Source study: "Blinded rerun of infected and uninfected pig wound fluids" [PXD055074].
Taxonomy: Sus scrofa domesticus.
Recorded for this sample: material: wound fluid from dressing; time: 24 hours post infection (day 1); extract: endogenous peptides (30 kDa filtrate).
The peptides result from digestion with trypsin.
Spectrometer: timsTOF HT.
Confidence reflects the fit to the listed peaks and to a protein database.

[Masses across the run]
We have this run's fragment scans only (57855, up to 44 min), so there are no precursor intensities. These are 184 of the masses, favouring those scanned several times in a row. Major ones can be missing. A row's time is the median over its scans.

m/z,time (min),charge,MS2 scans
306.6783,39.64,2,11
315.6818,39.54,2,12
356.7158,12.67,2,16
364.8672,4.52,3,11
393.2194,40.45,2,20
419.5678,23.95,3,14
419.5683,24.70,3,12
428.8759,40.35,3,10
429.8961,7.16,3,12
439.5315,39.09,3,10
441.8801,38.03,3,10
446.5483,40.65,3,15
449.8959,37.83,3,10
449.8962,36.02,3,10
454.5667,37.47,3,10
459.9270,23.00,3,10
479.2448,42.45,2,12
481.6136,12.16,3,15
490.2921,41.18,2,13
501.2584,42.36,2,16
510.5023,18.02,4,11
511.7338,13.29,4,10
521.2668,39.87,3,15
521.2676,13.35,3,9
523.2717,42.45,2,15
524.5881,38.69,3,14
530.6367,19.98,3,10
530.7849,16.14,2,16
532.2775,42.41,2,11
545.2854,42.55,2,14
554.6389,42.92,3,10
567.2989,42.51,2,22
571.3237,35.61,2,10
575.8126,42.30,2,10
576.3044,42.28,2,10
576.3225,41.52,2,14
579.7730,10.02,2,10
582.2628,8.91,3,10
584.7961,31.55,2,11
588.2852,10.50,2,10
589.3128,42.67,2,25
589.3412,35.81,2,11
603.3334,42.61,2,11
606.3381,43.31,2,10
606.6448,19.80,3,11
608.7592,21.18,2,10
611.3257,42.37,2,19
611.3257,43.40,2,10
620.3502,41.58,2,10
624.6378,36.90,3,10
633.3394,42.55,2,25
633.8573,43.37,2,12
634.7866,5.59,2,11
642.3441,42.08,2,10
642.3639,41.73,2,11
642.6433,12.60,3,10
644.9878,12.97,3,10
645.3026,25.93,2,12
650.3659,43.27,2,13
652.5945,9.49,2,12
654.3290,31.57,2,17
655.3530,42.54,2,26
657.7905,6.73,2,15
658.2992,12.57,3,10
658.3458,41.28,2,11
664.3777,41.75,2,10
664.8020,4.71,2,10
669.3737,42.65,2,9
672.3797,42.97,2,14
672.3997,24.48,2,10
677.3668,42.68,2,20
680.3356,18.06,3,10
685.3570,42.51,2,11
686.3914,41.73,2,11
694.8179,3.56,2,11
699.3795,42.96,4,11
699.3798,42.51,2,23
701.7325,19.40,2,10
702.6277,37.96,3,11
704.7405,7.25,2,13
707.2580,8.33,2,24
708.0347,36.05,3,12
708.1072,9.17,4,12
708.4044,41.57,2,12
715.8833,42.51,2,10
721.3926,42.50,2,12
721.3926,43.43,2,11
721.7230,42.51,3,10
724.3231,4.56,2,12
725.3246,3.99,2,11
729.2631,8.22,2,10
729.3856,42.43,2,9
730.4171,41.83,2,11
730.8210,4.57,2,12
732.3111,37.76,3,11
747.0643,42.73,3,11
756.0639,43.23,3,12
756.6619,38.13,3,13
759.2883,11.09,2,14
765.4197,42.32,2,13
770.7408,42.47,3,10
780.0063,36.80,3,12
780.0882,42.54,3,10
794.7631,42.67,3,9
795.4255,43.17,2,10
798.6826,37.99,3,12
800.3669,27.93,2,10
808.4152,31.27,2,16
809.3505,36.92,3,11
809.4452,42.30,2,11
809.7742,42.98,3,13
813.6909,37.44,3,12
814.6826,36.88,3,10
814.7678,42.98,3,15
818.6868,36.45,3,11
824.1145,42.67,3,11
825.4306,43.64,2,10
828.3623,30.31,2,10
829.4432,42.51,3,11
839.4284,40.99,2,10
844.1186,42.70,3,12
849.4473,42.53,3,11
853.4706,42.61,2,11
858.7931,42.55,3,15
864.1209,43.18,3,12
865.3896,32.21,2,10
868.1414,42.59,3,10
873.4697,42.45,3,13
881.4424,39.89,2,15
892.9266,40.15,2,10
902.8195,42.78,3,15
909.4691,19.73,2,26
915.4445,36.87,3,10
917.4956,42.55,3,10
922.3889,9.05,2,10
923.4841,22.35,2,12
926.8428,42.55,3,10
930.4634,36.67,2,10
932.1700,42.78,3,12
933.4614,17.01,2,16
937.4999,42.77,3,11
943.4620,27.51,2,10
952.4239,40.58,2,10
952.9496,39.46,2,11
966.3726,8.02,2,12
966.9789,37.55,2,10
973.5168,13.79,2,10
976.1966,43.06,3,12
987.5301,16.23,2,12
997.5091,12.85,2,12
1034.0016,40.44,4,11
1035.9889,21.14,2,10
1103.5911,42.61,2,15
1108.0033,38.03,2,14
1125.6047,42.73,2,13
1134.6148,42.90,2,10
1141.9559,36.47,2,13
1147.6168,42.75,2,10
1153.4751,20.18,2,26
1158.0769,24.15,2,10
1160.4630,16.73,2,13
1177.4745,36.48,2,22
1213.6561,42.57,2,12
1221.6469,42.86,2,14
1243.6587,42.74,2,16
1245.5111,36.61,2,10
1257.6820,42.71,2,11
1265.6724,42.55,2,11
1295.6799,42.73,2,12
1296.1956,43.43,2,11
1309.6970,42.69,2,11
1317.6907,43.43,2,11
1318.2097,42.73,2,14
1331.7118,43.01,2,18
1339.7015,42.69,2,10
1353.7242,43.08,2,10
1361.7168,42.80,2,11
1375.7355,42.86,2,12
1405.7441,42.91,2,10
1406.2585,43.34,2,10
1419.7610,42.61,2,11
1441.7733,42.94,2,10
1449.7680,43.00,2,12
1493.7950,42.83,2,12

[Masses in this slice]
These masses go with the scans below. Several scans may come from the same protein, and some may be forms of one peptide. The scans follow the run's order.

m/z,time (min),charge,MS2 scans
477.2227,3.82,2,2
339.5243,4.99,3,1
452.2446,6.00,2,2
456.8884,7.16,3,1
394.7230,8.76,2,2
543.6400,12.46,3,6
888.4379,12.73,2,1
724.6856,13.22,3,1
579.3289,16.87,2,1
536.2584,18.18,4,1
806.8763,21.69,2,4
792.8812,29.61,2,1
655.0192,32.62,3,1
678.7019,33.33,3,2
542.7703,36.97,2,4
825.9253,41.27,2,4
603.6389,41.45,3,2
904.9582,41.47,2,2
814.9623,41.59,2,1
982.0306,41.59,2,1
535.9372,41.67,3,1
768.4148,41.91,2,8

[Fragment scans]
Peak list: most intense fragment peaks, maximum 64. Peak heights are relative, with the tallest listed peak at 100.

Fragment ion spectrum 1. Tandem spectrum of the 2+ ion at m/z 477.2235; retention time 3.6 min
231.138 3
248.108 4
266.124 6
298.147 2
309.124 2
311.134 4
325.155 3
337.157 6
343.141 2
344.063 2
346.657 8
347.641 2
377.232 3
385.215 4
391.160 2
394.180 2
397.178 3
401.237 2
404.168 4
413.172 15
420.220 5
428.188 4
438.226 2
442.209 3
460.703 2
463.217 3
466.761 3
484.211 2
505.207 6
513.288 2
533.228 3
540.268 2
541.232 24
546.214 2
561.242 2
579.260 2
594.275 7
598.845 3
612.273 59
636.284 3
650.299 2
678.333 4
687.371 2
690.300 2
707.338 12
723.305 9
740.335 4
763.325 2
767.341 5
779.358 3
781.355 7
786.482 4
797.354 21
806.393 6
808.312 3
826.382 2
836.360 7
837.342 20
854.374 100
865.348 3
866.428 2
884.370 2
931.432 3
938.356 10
Ions assigned: y4 413.172, y5 484.211, y6 541.232, y7 612.273, y8 740.335, y9 797.354, y10 854.374, b8 678.333, b10 806.393, y8-NH3 723.305, y9-H2O 779.358, y10-H2O 836.360, y10-NH3 837.342, b4-NH3 325.155, internal GAH 266.124
Leading candidate: VGGQAGAHGAE
Reliability: 99%

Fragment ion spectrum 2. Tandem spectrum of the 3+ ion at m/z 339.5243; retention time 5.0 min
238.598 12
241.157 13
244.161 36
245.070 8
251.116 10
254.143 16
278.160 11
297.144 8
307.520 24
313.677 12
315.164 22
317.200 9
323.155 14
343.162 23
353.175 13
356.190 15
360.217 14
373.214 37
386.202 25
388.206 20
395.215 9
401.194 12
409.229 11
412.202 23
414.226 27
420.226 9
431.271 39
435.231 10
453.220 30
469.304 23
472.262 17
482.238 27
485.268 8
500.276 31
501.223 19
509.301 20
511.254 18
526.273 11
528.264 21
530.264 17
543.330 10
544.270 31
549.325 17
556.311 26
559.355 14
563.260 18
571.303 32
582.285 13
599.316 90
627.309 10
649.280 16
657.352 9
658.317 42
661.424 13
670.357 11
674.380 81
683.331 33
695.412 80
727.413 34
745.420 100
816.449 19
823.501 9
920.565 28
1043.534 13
Ions assigned: y3 360.217, y5 559.355, y6 674.380, y7 745.420, y7^2 373.214, y8 816.449, b7 657.352, b8^2 386.202, y7-H2O 727.413, a3 244.161, internal ADK 315.164
Leading candidate: LSAADKANVK
Reliability: 98%

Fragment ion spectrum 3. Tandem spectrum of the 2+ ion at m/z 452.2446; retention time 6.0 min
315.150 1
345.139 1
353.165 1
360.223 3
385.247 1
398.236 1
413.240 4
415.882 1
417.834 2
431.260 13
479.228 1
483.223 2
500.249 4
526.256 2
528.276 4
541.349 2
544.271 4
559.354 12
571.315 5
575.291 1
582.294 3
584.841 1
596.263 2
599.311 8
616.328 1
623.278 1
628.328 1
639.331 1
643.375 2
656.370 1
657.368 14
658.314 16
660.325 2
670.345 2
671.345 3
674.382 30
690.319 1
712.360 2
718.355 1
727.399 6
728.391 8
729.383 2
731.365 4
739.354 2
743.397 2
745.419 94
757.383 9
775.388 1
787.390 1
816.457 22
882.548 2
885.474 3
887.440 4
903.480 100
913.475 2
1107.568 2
Against scan 2, this peptide measures about 113.08 Da lighter. Shared peaks include that scan's y3, y5, y6, y7 and y8. Moved by the same mass: scan 2's b7 to 544.271 (b6 here).
Ions assigned: y3 360.223, y4 431.260, y5 559.354, y6 674.382, y7 745.419, y8 816.457, b4 345.139, b6 544.271, b7 658.314, b8 757.383, y6-H2O 656.370, y7-NH3 728.391, b6-H2O 526.256, a8 729.383
Leading candidate: SAADKANVK
Reliability: 99%

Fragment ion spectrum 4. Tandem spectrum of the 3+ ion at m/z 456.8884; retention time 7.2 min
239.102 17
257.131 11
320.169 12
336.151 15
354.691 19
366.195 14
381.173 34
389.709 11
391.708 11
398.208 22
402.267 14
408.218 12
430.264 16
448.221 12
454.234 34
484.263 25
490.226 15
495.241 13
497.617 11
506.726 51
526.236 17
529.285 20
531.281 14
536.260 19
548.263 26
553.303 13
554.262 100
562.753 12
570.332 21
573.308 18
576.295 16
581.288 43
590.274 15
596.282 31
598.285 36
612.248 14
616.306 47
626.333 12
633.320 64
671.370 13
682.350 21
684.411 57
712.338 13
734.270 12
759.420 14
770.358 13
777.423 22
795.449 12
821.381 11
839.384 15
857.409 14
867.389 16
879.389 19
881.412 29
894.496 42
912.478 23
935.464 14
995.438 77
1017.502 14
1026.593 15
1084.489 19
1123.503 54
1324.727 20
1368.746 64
Ions assigned: y5 576.295, y6 633.320, y8 857.409, y11^2 616.306, b9 995.438, b10 1123.503, y8-H2O 839.384, b3-H2O 381.173, b4-NH3 495.241, b5-H2O 581.288
Leading candidate: HFNLSHGSDQVK
Reliability: 98%

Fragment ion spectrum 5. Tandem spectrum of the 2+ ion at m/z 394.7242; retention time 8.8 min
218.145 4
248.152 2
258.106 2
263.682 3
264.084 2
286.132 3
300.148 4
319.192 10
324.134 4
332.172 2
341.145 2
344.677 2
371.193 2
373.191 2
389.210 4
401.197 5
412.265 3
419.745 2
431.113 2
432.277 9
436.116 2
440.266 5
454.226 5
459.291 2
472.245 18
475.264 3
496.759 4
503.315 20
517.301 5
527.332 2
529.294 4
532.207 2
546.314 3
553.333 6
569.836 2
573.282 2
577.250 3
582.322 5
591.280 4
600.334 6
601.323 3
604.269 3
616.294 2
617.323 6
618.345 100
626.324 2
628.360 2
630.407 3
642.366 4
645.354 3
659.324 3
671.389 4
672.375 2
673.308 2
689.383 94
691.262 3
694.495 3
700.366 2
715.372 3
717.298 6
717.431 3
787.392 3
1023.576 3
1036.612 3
Ions assigned: y2 218.145, y3 319.192, y4 432.277, y5 503.315, y6 618.345, y7 689.383, b3 286.132, y6-H2O 600.334, y6-NH3 601.323, internal ADA 258.106, internal DALT 401.197
Leading candidate: VADALTKA
Reliability: 99%

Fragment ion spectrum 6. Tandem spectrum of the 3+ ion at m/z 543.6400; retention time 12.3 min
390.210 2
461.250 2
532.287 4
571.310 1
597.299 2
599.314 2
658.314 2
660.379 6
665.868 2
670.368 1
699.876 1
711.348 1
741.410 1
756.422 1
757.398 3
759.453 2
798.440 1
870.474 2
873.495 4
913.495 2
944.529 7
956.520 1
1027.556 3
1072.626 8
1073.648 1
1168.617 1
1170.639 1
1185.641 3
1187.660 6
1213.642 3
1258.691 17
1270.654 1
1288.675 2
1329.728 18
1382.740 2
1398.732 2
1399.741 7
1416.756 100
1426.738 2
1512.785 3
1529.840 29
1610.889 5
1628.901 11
Ions assigned: y3 390.210, y4 461.250, y5 532.287, y6 660.379, y7 759.453, y8 873.495, y9 944.529, y10 1072.626, y11 1187.660, y12 1258.691, y13 1329.728, y14 1416.756, y15 1529.840, b8 756.422, b9 870.474, y11-NH3 1170.639, y14-H2O 1398.732, y14-NH3 1399.741, y14-H2O^2 699.876, p 1628.901
Leading candidate: VLSAADKANVKAAWGK
Reliability: 99%

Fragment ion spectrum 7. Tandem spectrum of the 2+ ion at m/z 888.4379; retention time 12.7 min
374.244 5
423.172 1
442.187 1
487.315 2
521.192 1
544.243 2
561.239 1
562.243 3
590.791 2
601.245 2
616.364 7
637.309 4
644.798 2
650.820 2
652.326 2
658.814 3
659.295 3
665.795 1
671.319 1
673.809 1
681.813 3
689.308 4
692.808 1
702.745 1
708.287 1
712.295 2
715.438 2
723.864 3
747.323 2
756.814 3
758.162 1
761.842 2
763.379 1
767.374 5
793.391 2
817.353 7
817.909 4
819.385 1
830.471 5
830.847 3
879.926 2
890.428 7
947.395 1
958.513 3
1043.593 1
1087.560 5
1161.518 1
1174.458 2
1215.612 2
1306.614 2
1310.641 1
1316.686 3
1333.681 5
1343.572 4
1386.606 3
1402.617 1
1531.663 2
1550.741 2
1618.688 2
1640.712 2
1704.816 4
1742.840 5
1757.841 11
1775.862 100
Ions assigned: y3 374.244, y4 487.315, y5 616.364, y6 715.438, y7 830.471, y8 958.513, y9 1087.560, y10 1215.612, y11 1316.686, y15 1704.816, b7 689.308, b13 1402.617, b5-H2O 442.187, p-NH3^2 879.926, p 1775.862
Leading candidate: AATSETQEQDVEIVQK
Reliability: 99%

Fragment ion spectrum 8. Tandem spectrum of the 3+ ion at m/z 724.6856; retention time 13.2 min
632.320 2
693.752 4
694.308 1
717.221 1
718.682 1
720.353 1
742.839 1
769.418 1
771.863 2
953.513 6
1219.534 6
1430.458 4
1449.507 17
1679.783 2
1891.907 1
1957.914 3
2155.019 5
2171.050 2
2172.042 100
Ions assigned: y7 769.418, y9 953.513, y18 1957.914, b11 1219.534, b14-H2O^2 742.839, p-H2O^3 718.682, p 2172.042
Leading candidate: TLAAHHPDDFNPSVHASLDK
Reliability: 60%

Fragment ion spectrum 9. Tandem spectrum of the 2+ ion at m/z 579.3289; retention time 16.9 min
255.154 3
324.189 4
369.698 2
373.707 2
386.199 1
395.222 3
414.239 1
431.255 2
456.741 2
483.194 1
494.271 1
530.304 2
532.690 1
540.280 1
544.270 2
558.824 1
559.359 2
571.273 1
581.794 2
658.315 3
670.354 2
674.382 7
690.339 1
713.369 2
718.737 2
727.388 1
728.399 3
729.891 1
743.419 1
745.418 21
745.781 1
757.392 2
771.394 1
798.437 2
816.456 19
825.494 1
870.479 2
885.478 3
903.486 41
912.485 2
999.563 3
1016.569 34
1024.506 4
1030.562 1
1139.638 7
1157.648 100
Against scan 2, the neutral mass is about 141.09 Da heavier. The peaks in common include scan 2's y5, y6, y7 and y8. Moved by the same mass, divided by the ion's charge: scan 2's b7 to 798.437 (b8 here), b8^2 to 456.741 (b9^2 here).
Ions assigned: y4 431.255, y5 559.359, y6 674.382, y7 745.418, y8 816.456, y9 903.486, y10 1016.569, b8 798.437, b9 912.485, b9^2 456.741, y7-NH3 728.399, y9-H2O 885.478, b3-H2O 324.189, p 1157.648, internal AADK 386.199
Leading candidate: [Acetyl]-VLSAADKANVK
Reliability: 99%

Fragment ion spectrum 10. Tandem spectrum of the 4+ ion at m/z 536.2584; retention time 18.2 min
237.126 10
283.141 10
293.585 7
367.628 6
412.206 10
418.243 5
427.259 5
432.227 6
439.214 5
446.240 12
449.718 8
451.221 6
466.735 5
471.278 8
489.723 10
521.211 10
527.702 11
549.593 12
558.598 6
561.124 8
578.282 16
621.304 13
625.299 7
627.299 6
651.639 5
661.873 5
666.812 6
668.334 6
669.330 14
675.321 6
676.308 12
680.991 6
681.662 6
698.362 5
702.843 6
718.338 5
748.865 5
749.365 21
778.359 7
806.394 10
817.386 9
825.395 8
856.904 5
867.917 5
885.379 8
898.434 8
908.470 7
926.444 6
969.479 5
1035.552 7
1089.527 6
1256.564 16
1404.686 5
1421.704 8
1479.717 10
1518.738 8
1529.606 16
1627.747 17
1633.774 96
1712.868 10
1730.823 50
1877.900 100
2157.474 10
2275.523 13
Ions assigned: y9 898.434, y9^2 449.718, y13^2 675.321, y14^2 748.865, y15 1633.774, y15^2 817.386, y17 1877.900, y18^3 680.991, y8-H2O^2 412.206, y13-NH3^2 666.812, y14-NH3 1479.717, b9-H2O 1089.527, b15-H2O^2 856.904, a2 237.126
Leading candidate: TYFPHFNLSHGSDQVKAHG
Reliability: 65%

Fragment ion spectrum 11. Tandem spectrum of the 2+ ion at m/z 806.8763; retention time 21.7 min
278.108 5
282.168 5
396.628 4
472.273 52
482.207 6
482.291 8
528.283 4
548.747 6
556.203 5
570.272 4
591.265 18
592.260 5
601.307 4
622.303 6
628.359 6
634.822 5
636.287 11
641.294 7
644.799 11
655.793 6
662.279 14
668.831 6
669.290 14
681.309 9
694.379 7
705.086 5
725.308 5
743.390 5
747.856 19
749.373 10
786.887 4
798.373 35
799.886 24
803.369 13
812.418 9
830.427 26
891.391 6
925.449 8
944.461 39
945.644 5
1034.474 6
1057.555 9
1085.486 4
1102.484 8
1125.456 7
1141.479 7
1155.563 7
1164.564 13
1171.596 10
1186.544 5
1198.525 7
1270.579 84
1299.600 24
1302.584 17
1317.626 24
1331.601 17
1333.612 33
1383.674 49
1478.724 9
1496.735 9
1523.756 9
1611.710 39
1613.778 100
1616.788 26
Ions assigned: y4 472.273, y6 628.359, y7 743.390, y8 830.427, y9 944.461, y10 1057.555, y11 1171.596, y13^2 749.373, b4 556.203, b5 669.290, b10 1141.479, y8-H2O 812.418, y12-NH3 1317.626, a5 641.294, p-NH3^2 798.373
Leading candidate: N[Deamidated]YYNLNSDGVPVEK
Reliability: 90%
Other contenders: NYYN[Deamidated]LNSDGVPVEK (confidence 5%)
Localization is not certain.

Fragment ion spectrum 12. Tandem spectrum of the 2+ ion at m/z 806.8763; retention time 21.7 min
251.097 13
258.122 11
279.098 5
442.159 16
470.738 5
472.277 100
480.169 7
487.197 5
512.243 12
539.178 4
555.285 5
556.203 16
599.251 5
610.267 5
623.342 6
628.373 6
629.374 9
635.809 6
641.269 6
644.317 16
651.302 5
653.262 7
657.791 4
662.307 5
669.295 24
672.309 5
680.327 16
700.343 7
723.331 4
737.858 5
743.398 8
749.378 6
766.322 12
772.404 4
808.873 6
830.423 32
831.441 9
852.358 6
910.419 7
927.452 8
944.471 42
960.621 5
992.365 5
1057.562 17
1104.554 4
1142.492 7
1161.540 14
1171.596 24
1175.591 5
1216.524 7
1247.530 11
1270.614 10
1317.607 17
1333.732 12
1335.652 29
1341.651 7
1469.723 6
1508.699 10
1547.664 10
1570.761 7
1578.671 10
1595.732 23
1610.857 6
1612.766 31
The same precursor as scan 11 and at about the same time. The peaks in common include that scan's y4, y6, y7, y8, y9, y10, y11 and y13^2.
Ions assigned: y4 472.277, y6 628.373, y7 743.398, y8 830.423, y9 944.471, y10 1057.562, y11 1171.596, y13^2 749.378, b2 279.098, b3 442.159, b4 556.203, b5 669.295, y9-NH3 927.452, y12-NH3 1317.607, b4-NH3 539.178, b7-H2O 852.358
Leading candidate: N[Deamidated]YYNLNSDGVPVEK
Reliability: 95%

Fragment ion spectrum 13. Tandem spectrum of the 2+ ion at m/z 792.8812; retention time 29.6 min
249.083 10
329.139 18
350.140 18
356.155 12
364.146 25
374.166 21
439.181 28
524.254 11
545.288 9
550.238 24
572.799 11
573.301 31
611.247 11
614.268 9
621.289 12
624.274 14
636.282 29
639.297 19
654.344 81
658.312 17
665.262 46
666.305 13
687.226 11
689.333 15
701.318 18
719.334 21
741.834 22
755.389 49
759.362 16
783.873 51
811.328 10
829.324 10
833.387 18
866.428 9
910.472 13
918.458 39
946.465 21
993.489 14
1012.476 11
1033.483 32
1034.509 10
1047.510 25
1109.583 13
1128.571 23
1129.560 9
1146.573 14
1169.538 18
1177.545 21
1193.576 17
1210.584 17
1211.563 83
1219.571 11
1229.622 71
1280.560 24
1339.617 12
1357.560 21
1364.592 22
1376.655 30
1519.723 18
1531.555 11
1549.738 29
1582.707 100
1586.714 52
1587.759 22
Ions assigned: y4 439.181, y6 639.297, y8 866.428, b5 374.166, b8 719.334, b9 833.387, b10 946.465, b11 1047.510, b12 1146.573, y6-H2O 621.289, y11-H2O 1193.576, b5-H2O 356.155, b8-H2O 701.318, b12-H2O 1128.571, b12-NH3 1129.560, b13-H2O 1229.622, b14-H2O 1376.655, p-H2O^2 783.873, internal TM[Oxidation]T 350.140, internal PTFNI 573.301
Leading candidate: STGGAPTFNITVTM[Oxidation]TA
Reliability: 90%

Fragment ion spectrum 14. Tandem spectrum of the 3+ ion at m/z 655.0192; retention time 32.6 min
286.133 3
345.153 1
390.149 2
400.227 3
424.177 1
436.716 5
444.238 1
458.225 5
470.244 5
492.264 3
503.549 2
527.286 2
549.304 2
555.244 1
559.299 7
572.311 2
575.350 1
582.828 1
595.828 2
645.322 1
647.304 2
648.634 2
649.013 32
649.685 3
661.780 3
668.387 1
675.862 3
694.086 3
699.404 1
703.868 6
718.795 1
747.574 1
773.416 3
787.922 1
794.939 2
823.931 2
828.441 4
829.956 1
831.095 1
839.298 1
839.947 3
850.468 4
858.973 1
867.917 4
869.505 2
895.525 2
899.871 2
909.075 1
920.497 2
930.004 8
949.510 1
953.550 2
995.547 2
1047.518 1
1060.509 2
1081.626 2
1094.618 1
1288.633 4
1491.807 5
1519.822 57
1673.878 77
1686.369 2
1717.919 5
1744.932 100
Ions assigned: no ion series assigned
Leading candidate: unknown

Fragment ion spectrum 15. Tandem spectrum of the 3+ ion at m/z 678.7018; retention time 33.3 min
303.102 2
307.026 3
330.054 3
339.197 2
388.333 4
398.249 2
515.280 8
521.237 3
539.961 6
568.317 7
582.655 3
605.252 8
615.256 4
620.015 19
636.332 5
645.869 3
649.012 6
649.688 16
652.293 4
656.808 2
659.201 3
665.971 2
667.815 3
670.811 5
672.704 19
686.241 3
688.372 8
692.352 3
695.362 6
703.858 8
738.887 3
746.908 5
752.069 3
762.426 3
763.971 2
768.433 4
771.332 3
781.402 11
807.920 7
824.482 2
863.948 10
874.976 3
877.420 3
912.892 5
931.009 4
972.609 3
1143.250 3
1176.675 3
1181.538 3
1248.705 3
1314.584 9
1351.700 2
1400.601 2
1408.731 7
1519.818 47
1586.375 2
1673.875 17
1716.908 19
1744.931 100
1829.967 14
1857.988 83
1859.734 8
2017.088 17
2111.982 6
Ions assigned: no ion series assigned
Leading candidate: no peptide assigned

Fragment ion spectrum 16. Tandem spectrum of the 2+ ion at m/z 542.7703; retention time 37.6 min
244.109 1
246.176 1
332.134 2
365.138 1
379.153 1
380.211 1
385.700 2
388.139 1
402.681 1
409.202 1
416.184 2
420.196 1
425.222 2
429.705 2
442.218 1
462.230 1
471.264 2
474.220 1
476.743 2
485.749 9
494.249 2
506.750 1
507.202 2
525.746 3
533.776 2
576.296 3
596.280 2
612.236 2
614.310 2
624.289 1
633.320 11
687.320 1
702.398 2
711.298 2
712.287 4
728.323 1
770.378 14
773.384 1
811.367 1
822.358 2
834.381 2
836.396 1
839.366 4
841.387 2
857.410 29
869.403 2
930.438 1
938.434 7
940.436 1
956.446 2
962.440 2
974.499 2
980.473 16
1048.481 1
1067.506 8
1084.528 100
Relative to scan 4, the neutral mass is about 284.12 Da lighter. Recurring here: scan 4's y5, y6 and y8. Shifted by that mass: that scan's b10 to 839.366 (b8 here).
Ions assigned: y5 576.296, y6 633.320, y7 770.378, y7^2 385.700, y8 857.410, y9^2 485.749, b6 596.280, b7 711.298, b8 839.366, b9 938.434, y4-H2O 471.264, y8-H2O^2 420.196, y9-H2O^2 476.743, a8 811.367, p-H2O^2 533.776
Leading candidate: NLSHGSDQVK
Reliability: 99%

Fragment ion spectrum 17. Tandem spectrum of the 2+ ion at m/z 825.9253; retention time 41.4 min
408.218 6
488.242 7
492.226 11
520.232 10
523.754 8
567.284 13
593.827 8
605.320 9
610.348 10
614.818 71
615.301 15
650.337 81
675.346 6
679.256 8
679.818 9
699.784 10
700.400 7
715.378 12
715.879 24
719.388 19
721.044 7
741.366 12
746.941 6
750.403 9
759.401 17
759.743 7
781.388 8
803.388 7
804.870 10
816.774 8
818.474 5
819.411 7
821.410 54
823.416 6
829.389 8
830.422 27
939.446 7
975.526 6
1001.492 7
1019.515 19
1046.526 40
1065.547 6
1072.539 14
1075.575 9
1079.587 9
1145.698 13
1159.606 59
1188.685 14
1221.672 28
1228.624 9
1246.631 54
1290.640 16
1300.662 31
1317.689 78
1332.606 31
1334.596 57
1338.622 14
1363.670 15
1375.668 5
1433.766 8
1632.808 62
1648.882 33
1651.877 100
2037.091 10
Ions assigned: y5 492.226, y6 605.320, y9 830.422, b8 821.410, b10^2 488.242, b11 1046.526, b12 1159.606, b13 1246.631, b14 1317.689, b15^2 715.879, b16^2 759.401, y16-H2O^2 781.388, b13-H2O 1228.624, b13-H2O^2 614.818, b14-H2O^2 650.337, b16-H2O^2 750.403
Leading candidate: AVGHLDDLPGALSALSD
Reliability: 99%

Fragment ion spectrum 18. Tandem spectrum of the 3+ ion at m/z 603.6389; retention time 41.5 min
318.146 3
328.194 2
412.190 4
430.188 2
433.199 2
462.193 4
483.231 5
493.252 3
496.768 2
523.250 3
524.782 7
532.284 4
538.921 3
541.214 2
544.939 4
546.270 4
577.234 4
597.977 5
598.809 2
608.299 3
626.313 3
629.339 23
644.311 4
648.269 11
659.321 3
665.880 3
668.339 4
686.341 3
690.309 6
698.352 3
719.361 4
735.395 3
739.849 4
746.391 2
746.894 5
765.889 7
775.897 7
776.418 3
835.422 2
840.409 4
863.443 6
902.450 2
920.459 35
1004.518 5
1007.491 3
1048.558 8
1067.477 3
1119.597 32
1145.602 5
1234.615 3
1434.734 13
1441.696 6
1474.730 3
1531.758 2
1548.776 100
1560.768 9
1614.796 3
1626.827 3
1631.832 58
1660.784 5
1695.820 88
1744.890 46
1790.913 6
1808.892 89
Ions assigned: y4 532.284, y5 629.339, y6 776.418, y7 863.443, y8 920.459, y9 1048.558, y9^2 524.782, y10 1119.597, y11 1234.615, y13 1434.734, y14^2 746.391, y15 1548.776, y16 1695.820, b3 318.146, b5 462.193, b7 690.309, y8-H2O 902.450, y14-NH3 1474.730, y15-NH3 1531.758, y15-H2O^2 765.889, b7-CH4SO 626.313, p 1808.892, internal PWQA 483.231
Leading candidate: IM[Oxidation]GGSLDAKGSFPWQAK
Reliability: 99%

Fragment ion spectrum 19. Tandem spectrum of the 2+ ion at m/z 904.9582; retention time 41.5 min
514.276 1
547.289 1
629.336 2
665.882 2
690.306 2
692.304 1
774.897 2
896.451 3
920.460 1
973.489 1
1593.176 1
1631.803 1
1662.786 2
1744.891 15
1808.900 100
Same neutral mass as scan 18, at another charge and at about the same time. Recurring here: that scan's b7, y5 and y8.
Ions assigned: y5 629.336, y8 920.460, y15^2 774.897, b7 690.306, b16 1662.786, y4-H2O 514.276, y16-CH4SO 1631.803, p 1808.900
Leading candidate: IM[Oxidation]GGSLDAKGSFPWQAK
Reliability: 90%

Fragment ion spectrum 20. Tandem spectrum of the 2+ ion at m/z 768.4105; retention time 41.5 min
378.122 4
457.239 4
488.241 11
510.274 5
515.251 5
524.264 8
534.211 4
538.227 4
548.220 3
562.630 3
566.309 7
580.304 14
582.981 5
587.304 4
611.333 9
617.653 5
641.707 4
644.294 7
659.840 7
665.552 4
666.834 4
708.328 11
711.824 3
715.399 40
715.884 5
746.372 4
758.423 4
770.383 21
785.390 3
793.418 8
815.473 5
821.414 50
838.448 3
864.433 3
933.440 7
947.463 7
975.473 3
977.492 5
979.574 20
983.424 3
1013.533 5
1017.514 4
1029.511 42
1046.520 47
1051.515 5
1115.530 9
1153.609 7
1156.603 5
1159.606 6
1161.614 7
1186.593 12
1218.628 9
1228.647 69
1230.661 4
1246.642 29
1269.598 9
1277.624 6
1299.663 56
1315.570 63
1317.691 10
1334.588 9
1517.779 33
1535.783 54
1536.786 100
Compared with scan 17, this peptide measures about 115.03 Da lighter. Shared peaks include scan 17's b8, b10^2, b11, b12, b13, b14 and b15^2. Moved by the same mass: scan 17's y9 to 715.399 (y8 here).
Ions assigned: y8 715.399, b7 708.328, b8 821.414, b10 975.473, b10^2 488.241, b11 1046.520, b12 1159.606, b12^2 580.304, b13 1246.642, b14 1317.691, b15^2 715.884, y12-H2O 1153.609, b13-H2O 1228.647, b14-H2O 1299.663, a8 793.418
Leading candidate: AVGHLDDLPGALSALS
Reliability: 99%

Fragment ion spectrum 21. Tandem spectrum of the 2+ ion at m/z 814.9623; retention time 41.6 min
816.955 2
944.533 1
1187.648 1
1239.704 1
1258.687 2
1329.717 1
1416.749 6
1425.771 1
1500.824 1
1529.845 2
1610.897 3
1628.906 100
Same neutral mass as scan 6, at another charge, but 29 min later. The peaks in common include that scan's y9, y11, y12, y13, y14 and y15.
Ions assigned: y9 944.533, y11 1187.648, y12 1258.687, y13 1329.717, y14 1416.749, y15 1529.845, b13 1239.704, b14 1425.771, p 1628.906
Leading candidate: VLSAADKANVKAAWGK
Reliability: 90%

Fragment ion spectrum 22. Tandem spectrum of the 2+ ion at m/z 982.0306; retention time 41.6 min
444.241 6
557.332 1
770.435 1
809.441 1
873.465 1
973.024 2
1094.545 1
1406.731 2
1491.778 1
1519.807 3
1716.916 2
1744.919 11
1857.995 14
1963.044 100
Ions assigned: y5 444.241, y6 557.332, y11 1094.545, b8 770.435, b14 1406.731, b15 1519.807, b18 1744.919, b19 1857.995, a18 1716.916, p-H2O^2 973.024, p 1963.044
Leading candidate: VADALTKAVGHLDDLPGALS
Reliability: 90%

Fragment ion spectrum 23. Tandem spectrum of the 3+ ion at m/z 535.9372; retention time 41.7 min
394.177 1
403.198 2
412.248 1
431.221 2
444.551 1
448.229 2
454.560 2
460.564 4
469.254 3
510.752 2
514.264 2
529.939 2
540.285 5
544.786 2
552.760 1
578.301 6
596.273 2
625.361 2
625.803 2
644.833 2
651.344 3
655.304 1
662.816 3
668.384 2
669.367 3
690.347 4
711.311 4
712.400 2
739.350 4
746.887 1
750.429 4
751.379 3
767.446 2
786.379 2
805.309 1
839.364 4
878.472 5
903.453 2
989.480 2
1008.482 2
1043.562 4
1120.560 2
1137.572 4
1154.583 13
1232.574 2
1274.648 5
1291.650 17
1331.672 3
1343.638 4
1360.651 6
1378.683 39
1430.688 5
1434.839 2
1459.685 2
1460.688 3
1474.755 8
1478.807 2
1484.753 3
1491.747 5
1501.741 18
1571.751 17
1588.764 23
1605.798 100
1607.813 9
Compared with scan 16, this peptide measures about 521.26 Da heavier. The peaks in common include that scan's b6, b7 and b8. Shifted by that mass: that scan's b9 to 1459.685 (b14 here), y6 to 1154.583 (y11 here), y7 to 1291.650 (y12 here), y8 to 1378.683 (y13 here).
Ions assigned: y4 469.254, y5 540.285, y6 668.384, y7 767.446, y11 1154.583, y12 1291.650, y12^3 431.221, y13 1378.683, y14 1491.747, b6 596.273, b7 711.311, b8 839.364, b11 1137.572, b12 1274.648, b14 1459.685, y7-NH3 750.429, y8-NH3 878.472, y13-H2O 1360.651, y14-NH3 1474.755, b11-NH3 1120.560, p-H2O^3 529.939, b14 isotope 1460.688
Leading candidate: NLSHGSDQVKAHGQK
Reliability: 99%

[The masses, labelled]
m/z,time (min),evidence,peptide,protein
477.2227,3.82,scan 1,VGGQAGAHGAE,HBA (or a close relative)
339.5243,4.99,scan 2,LSAADKANVK,HBA (or a close relative)
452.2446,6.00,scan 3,SAADKANVK,HBA (or a close relative)
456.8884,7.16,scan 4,HFNLSHGSDQVK,HBA (or a close relative)
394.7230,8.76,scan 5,VADALTKA,HBA (or a close relative)
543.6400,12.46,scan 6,VLSAADKANVKAAWGK,HBA (or a close relative)
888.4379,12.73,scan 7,AATSETQEQDVEIVQK,MMP1
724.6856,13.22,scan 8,TLAAHHPDDFNPSVHASLDK (uncertain),"HBA (or a close relative), if the peptide is right"
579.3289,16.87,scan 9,[Acetyl]-VLSAADKANVK,HBA (or a close relative)
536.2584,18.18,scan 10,TYFPHFNLSHGSDQVKAHG (uncertain),"HBA (or a close relative), if the peptide is right"
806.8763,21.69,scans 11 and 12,N[Deamidated]YYNLNSDGVPVEK,MMP1
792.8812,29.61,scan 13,STGGAPTFNITVTM[Oxidation]TA,PFN1
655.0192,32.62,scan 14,not assigned,-
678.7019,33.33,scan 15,not assigned,-
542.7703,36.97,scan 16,NLSHGSDQVK,HBA (or a close relative)
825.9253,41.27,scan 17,AVGHLDDLPGALSALSD,HBA (or a close relative)
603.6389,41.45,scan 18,IM[Oxidation]GGSLDAKGSFPWQAK,HP
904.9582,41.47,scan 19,IM[Oxidation]GGSLDAKGSFPWQAK,HP
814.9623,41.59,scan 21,VLSAADKANVKAAWGK,HBA (or a close relative)
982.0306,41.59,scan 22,VADALTKAVGHLDDLPGALS,HBA (or a close relative)
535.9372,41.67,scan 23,NLSHGSDQVKAHGQK,HBA (or a close relative)
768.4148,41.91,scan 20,AVGHLDDLPGALSALS,HBA (or a close relative)

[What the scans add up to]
- Scans 1, 2, 3, 4, 5, 6, 9, 16, 17, 20, 21, 22 and 23: 12 peptides of Hemoglobin subunit alpha (HBA, P01965). These scans cover residues 1-27 and 45-85 of its 141 residues. Scans 8 and 10 may belong here too.
- Scans 7, 11 and 12: 2 peptides of Interstitial collagenase (MMP1, P21692). These scans cover residues 21-36 and 40-53 of its 469 residues.